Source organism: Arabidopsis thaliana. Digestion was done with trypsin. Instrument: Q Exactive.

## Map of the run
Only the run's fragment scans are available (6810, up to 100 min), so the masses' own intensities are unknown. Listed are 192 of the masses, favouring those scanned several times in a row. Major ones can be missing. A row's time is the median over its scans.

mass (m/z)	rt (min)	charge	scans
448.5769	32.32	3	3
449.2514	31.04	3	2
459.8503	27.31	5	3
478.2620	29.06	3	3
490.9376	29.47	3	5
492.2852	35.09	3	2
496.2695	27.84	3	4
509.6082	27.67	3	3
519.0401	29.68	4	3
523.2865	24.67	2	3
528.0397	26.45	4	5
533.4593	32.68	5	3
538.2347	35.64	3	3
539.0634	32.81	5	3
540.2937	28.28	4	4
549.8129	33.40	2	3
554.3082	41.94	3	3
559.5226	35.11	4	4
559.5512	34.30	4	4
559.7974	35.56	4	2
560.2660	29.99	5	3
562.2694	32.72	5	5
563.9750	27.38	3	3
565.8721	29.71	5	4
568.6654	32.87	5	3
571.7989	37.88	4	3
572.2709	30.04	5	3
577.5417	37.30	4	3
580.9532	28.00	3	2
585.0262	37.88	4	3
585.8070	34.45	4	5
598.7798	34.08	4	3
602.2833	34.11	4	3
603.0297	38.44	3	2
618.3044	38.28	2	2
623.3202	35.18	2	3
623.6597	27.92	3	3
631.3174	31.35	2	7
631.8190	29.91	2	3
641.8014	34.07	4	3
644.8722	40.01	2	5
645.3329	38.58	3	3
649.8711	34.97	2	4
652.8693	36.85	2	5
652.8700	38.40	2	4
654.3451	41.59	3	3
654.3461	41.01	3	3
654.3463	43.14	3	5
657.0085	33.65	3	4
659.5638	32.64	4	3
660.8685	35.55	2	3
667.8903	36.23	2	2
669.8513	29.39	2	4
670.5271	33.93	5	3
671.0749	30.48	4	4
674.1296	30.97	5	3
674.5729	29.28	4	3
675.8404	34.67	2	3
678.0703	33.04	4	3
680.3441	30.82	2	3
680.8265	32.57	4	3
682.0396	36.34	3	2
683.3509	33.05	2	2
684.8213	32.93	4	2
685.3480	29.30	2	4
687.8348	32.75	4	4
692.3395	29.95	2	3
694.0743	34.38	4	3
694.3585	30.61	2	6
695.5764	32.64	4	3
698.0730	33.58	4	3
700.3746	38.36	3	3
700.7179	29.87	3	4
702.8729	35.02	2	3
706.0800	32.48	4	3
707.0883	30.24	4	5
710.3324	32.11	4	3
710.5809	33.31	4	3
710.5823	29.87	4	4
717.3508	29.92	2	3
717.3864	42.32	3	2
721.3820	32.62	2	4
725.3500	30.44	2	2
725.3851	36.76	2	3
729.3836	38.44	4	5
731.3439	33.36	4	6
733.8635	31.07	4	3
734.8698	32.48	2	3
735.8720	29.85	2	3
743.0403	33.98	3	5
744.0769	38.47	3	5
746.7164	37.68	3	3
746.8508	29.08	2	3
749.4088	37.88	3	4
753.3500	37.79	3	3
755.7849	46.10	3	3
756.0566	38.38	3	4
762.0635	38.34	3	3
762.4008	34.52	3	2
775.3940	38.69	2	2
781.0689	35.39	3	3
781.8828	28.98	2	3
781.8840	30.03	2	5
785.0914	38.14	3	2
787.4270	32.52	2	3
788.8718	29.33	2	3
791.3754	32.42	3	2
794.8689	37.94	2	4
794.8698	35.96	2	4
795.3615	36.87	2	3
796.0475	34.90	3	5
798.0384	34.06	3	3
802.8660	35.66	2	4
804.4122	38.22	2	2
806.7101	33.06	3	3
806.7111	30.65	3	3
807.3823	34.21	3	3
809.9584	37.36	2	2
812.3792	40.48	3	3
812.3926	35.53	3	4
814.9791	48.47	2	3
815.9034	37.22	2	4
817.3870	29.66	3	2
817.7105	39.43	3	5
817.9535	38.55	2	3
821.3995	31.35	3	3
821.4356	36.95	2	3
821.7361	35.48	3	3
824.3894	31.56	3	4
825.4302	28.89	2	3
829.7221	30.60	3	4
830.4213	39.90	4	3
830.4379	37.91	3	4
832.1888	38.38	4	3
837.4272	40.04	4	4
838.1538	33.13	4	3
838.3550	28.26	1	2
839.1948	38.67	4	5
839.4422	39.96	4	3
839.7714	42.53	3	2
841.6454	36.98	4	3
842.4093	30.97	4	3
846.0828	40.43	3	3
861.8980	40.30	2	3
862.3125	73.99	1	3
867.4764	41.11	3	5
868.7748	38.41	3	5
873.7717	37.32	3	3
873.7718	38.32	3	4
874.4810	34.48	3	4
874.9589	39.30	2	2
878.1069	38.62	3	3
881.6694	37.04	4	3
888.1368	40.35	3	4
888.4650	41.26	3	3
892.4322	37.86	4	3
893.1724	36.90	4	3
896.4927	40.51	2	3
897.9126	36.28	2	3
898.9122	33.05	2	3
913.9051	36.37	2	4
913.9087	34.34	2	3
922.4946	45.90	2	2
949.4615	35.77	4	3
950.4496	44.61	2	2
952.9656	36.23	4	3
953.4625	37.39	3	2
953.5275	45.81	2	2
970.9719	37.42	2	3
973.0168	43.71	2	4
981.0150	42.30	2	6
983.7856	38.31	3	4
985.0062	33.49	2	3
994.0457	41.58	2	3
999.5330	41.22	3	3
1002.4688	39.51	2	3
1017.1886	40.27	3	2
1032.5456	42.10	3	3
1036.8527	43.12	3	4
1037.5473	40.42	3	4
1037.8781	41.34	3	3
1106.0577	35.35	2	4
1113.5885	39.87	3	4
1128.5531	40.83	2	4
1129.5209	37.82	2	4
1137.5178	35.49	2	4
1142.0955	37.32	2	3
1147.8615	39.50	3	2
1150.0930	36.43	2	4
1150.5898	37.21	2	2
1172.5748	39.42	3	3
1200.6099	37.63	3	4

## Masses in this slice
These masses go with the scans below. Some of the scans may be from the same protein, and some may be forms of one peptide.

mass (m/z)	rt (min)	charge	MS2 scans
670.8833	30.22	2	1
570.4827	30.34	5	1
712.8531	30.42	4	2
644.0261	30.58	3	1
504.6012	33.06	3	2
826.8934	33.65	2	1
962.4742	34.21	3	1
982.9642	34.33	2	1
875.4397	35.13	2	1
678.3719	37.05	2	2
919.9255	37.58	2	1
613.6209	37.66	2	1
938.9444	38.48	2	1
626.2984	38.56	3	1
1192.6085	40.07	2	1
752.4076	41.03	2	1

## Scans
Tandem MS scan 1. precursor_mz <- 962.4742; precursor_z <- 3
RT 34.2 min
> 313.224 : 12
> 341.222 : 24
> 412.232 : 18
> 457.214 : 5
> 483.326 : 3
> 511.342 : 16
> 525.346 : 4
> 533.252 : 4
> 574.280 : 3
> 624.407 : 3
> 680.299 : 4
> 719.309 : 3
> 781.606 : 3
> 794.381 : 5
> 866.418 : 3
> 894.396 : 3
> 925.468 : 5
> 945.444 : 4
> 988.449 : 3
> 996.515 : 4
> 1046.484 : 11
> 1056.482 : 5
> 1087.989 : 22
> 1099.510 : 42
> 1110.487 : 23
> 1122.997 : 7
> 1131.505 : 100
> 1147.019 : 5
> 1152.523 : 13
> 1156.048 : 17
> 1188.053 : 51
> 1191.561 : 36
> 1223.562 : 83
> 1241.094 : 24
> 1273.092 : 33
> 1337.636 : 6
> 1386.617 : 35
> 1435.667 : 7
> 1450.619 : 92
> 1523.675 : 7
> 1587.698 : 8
Fragment ions:
m/z 533.25: y5
m/z 680.30: y6
m/z 1110.49: y10
m/z 1450.62: y13
m/z 1587.70: y14
m/z 894.40: y16^2
m/z 1087.99: y20^2
m/z 1131.51: y21^2
m/z 1188.05: y22^2
m/z 1223.56: y23^2
m/z 1273.09: y24^2
m/z 341.22: b4
m/z 624.41: b7
m/z 1046.48: y10-64
m/z 1386.62: y13-64
m/z 1523.68: y14-64
m/z 1099.51: y21-64^2
m/z 1123.00: y21-17^2
m/z 1156.05: y22-64^2
m/z 1191.56: y23-64^2
m/z 1241.09: y24-64^2
m/z 313.22: a4
Proposed peptide: GLAVVAISSNSVVTHPQDGPEFM(ox)AEDAK
Confidence: 90%

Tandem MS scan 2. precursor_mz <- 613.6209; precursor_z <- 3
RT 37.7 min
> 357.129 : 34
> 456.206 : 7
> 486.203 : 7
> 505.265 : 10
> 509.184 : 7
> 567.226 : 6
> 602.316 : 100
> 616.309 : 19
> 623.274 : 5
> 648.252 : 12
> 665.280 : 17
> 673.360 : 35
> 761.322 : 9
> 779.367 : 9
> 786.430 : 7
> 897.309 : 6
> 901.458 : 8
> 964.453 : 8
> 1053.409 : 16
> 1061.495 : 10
Fragment ions:
m/z 505.27: y5
m/z 602.32: y6
m/z 673.36: y7
m/z 786.43: y8
m/z 901.46: y9
m/z 1061.50: y10
m/z 665.28: b6
m/z 1053.41: b9
m/z 648.25: b6-17
m/z 761.32: b7-17
m/z 509.18: int C(cam)SNF
Proposed peptide: GVC(cam)SNFLC(cam)DLAPGSDVK
Confidence: 90%

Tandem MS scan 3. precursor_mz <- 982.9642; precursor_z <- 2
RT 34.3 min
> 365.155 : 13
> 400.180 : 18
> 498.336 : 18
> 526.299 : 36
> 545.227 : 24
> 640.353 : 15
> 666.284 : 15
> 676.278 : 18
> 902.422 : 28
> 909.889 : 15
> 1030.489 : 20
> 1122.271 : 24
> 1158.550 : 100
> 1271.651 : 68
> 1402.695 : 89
Fragment ions:
m/z 526.30: y5
m/z 640.35: y6
m/z 902.42: y8
m/z 1030.49: y9
m/z 1158.55: y10
m/z 1271.65: y11
m/z 1402.70: y12
m/z 400.18: b4
m/z 545.23: b5-18
m/z 676.28: b6-18
Proposed peptide: TPNSYMLQQFDNPANPK
Confidence: 99%

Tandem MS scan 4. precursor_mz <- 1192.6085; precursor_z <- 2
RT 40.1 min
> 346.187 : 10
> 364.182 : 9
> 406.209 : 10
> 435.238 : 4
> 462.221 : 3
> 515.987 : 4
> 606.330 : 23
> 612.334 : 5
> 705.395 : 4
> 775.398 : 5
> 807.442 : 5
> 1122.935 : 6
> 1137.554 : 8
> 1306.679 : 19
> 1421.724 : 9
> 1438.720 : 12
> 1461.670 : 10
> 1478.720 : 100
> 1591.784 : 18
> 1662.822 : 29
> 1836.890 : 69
Fragment ions:
m/z 406.21: y3
m/z 606.33: y5
m/z 705.40: y6
m/z 1306.68: y12
m/z 1478.72: y14
m/z 1591.78: y15
m/z 1662.82: y16
m/z 1836.89: y18
m/z 364.18: b3
m/z 1461.67: y14-17
m/z 775.40: b8-18
Proposed peptide: LYSIASSALGDLGNSETVSLC(cam)VK
Confidence: 90%

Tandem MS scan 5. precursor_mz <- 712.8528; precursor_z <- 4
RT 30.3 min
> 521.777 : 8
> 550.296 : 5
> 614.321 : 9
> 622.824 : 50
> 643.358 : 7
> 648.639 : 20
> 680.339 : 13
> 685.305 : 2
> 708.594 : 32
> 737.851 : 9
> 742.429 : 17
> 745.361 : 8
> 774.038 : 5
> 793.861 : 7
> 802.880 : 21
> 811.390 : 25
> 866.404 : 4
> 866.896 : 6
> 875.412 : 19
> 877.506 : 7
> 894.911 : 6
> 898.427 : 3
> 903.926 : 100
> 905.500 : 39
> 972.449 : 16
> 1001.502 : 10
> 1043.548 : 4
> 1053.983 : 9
Fragment ions:
m/z 1001.50: y10
m/z 622.82: y12^2
m/z 680.34: y13^2
m/z 737.85: y14^2
m/z 811.39: y15^2
m/z 875.41: y16^2
m/z 903.93: y17^2
m/z 972.45: y18^2
m/z 648.64: y18^3
m/z 1053.98: y19^2
m/z 643.36: b5
m/z 742.43: b6
m/z 905.50: b7
m/z 521.78: b8^2
m/z 550.30: b9^2
m/z 614.32: b10^2
m/z 745.36: b12^2
m/z 802.88: b13^2
m/z 774.04: b20^3
m/z 866.40: y16-18^2
m/z 866.90: y16-17^2
m/z 894.91: y17-18^2
m/z 793.86: b13-18^2
m/z 708.59: parent-17^4
Proposed peptide: RPFELVYHGQFDDSRPSSNSPVTGR
Confidence: 90%

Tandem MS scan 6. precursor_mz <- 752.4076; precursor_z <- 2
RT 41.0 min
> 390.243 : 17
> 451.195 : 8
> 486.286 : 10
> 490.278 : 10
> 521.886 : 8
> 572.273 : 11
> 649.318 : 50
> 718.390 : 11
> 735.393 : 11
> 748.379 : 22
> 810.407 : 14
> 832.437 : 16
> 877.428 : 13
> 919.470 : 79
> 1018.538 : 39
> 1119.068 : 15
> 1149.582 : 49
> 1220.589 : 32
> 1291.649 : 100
Fragment ions:
m/z 490.28: y4
m/z 718.39: y6
m/z 832.44: y7
m/z 919.47: y8
m/z 1018.54: y9
m/z 1149.58: y10
m/z 1291.65: y12
Proposed peptide: VIAAMVSNVEAMIR
Confidence: 99%

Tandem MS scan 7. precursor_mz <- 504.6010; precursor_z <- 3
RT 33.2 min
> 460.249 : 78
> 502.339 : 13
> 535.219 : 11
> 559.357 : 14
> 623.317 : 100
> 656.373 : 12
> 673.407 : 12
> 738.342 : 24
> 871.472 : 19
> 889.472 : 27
Fragment ions:
m/z 460.25: y4
m/z 623.32: y5
m/z 738.34: y6
m/z 502.34: b4
m/z 559.36: b5
m/z 673.41: b6
m/z 889.47: b8
m/z 656.37: b6-17
m/z 871.47: b8-18
Proposed peptide: KLLFGNTDYGDLR
Confidence: 99%

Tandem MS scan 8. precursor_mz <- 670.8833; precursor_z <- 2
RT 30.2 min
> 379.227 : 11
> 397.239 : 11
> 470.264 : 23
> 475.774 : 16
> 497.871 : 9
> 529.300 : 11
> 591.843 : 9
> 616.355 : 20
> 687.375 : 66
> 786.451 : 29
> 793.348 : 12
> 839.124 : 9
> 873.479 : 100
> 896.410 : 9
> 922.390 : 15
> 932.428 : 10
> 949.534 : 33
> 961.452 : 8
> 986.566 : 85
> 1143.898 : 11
Fragment ions:
m/z 529.30: y5
m/z 687.38: y7
m/z 786.45: y8
m/z 873.48: y9
m/z 986.57: y10
m/z 591.84: y12^2
Proposed peptide: SAPVLSVASPSAVR
Confidence: 90%

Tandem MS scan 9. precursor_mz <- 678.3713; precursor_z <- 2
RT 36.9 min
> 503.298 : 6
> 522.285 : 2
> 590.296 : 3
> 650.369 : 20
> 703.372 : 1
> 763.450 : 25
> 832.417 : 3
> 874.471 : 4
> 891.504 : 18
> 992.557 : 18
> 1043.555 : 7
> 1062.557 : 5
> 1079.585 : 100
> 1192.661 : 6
Fragment ions:
m/z 503.30: y4
m/z 650.37: y5
m/z 763.45: y6
m/z 891.50: y7
m/z 992.56: y8
m/z 1079.59: y9
m/z 1192.66: y10
m/z 874.47: y7-17
m/z 1062.56: y9-17
Proposed peptide: YLSTQLFQSIR
Confidence: 99%

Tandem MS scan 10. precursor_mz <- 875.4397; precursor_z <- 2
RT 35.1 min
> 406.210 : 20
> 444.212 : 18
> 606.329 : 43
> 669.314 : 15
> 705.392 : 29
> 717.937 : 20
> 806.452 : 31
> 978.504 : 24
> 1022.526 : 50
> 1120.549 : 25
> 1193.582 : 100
Compared with scan 4, this peptide measures about 634.34 Da lighter. Shared peaks include that scan's y3, y5 and y6.
Fragment ions:
m/z 406.21: y3
m/z 606.33: y5
m/z 705.39: y6
m/z 806.45: y7
m/z 1022.53: y9
m/z 1193.58: y11
m/z 444.21: b5
Proposed peptide: SALGDLGNSETVSLC(cam)VK
Confidence: 90%

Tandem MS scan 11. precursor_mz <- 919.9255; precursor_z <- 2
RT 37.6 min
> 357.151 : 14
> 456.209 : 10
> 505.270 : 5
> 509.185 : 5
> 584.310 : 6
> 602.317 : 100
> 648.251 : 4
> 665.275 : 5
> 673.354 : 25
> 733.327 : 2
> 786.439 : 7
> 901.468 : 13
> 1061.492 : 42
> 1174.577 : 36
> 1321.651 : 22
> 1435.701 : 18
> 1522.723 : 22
Same neutral mass as scan 2, in a different charge state and at about the same time. Shared peaks include that scan's b6, y5, y6, y7, y8, y9 and y10.
Fragment ions:
m/z 505.27: y5
m/z 602.32: y6
m/z 673.35: y7
m/z 786.44: y8
m/z 901.47: y9
m/z 1061.49: y10
m/z 1174.58: y11
m/z 1321.65: y12
m/z 1435.70: y13
m/z 1522.72: y14
m/z 665.28: b6
m/z 584.31: y6-18
m/z 648.25: b6-17
m/z 456.21: int PGSDV
m/z 509.19: int C(cam)SNF
Proposed peptide: GVC(cam)SNFLC(cam)DLAPGSDVK
Confidence: 99%

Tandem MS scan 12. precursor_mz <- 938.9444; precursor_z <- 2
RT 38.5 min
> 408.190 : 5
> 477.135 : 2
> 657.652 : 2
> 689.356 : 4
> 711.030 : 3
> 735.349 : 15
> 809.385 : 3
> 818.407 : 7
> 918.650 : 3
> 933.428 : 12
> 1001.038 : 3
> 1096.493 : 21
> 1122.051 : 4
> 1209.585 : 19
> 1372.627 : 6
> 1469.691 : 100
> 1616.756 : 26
Fragment ions:
m/z 689.36: y6
m/z 818.41: y7
m/z 933.43: y8
m/z 1096.49: y9
m/z 1209.59: y10
m/z 1372.63: y11
m/z 1469.69: y12
m/z 735.35: y12^2
m/z 1616.76: y13
m/z 408.19: b3
Proposed peptide: YPFPYLYDESQEVAR
Confidence: 99%

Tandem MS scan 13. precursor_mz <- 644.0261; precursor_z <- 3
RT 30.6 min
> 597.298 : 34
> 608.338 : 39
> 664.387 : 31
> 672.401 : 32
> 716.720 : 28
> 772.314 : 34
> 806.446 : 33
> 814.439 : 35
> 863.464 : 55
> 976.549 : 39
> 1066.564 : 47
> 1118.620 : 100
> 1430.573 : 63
Fragment ions:
m/z 806.45: y7
m/z 863.46: y8
m/z 976.55: y9
m/z 1118.62: y11
m/z 608.34: y12^2
m/z 814.44: y16-17^2
Proposed peptide: VVSTEKAPAALGPYSQAIK
Confidence: 90%

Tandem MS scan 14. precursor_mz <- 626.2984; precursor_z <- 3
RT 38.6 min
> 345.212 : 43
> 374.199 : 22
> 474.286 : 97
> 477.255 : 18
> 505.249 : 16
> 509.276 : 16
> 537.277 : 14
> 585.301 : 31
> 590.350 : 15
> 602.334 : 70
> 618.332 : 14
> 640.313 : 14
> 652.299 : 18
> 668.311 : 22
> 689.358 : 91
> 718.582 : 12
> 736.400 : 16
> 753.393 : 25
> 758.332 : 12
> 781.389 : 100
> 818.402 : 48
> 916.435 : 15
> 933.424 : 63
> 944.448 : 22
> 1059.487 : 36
Same neutral mass as scan 12, in a different charge state and at about the same time. Shared peaks include scan 12's y6, y7 and y8.
Fragment ions:
m/z 602.33: y5
m/z 689.36: y6
m/z 818.40: y7
m/z 933.42: y8
m/z 505.25: b4
m/z 668.31: b5
m/z 781.39: b6
m/z 944.45: b7
m/z 1059.49: b8
m/z 585.30: y5-17
m/z 640.31: a5
m/z 618.33: int PFPYL
m/z 652.30: int PYLYD
Proposed peptide: YPFPYLYDESQEVAR
Confidence: 98%

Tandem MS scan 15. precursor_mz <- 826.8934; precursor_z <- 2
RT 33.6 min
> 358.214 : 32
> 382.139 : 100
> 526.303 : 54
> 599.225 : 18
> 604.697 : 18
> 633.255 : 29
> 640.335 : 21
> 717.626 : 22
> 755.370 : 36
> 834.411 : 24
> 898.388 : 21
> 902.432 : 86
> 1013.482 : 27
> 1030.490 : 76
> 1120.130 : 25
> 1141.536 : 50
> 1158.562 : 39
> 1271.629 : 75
Compared with scan 3, the neutral mass is about 312.14 Da lighter. The peaks in common include that scan's y5, y8, y9, y10 and y11.
Fragment ions:
m/z 358.21: y3
m/z 526.30: y5
m/z 640.34: y6
m/z 755.37: y7
m/z 902.43: y8
m/z 1030.49: y9
m/z 1158.56: y10
m/z 1271.63: y11
m/z 382.14: b3
m/z 1013.48: y9-17
m/z 1141.54: y10-17
Proposed peptide: SYMLQQFDNPANPK
Confidence: 99%

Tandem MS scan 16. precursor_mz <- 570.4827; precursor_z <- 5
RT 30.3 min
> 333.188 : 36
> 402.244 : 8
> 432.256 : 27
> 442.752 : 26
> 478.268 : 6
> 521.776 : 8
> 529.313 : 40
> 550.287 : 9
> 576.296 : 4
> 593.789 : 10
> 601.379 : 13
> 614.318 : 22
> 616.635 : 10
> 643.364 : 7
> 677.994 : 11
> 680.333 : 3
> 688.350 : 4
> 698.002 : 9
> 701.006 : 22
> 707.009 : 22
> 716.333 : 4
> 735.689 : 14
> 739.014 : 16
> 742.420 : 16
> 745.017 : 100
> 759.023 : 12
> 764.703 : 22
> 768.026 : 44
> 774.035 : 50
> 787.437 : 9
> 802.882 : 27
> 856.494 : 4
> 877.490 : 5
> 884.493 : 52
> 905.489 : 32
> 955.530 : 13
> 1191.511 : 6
Same neutral mass as scan 5, at another charge and at about the same time. Recurring here: scan 5's b6, b7, b8^2, b9^2, b10^2, b13^2, b20^3 and y13^2.
Fragment ions:
m/z 333.19: y3
m/z 432.26: y4
m/z 529.31: y5
m/z 680.33: y13^2
m/z 643.36: b5
m/z 742.42: b6
m/z 905.49: b7
m/z 521.78: b8^2
m/z 550.29: b9^2
m/z 614.32: b10^2
m/z 802.88: b13^2
m/z 616.64: b15^3
m/z 677.99: b17^3
m/z 707.01: b18^3
m/z 745.02: b19^3
m/z 774.04: b20^3
m/z 877.49: a7
Proposed peptide: RPFELVYHGQFDDSRPSSNSPVTGR
Confidence: 99%

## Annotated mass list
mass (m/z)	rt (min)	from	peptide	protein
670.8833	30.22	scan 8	SAPVLSVASPSAVR	UROS
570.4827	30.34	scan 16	RPFELVYHGQFDDSRPSSNSPVTGR	Thioredoxin domain-containing protein (A0A178WFY6)
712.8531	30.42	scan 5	RPFELVYHGQFDDSRPSSNSPVTGR	Thioredoxin domain-containing protein (A0A178WFY6)
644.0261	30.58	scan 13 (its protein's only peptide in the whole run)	VVSTEKAPAALGPYSQAIK	RIDA (rests on one peptide)
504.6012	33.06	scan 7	KLLFGNTDYGDLR	At5g53850
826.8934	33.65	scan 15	SYMLQQFDNPANPK	OASB
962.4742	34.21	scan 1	GLAVVAISSNSVVTHPQDGPEFM(ox)AEDAK	Thioredoxin domain-containing protein (A0A178WFY6)
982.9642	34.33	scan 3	TPNSYMLQQFDNPANPK	OASB
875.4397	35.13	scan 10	SALGDLGNSETVSLC(cam)VK	LFNR2
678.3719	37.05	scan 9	YLSTQLFQSIR	OASB
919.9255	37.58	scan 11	GVC(cam)SNFLC(cam)DLAPGSDVK	LFNR2
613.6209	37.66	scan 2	GVC(cam)SNFLC(cam)DLAPGSDVK	LFNR2
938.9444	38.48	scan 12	YPFPYLYDESQEVAR	Thioredoxin domain-containing protein (A0A178WFY6)
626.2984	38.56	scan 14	YPFPYLYDESQEVAR	Thioredoxin domain-containing protein (A0A178WFY6)
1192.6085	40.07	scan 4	LYSIASSALGDLGNSETVSLC(cam)VK	LFNR2
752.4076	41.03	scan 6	VIAAMVSNVEAMIR	At5g53850

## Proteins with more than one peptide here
- Scans 1, 5, 12, 14 and 16: 3 peptides of Thioredoxin domain-containing protein (AXX17_At1g22400, A0A178WFY6). These scans cover residues 129-156, 160-174 and 193-217 of its 271 residues.
- Scans 2, 4, 10 and 11: 3 peptides of Ferredoxin--NADP reductase, leaf isozyme 2, chloroplastic (LFNR2, Q8W493). These scans cover residues 149-171 and 185-201 of its 369 residues.
- Scans 3, 9 and 15: 3 peptides of Cysteine synthase, chloroplastic/chromoplastic (OASB, P47999). These scans cover residues 209-225 and 372-382 of its 392 residues.
- Scans 6 and 7: 2 peptides of Probable bifunctional methylthioribulose-1-phosphate dehydratase/enolase-phosphatase E1 (At5g53850, Q9FN41). These scans cover residues 342-355 and 414-426 of its 507 residues.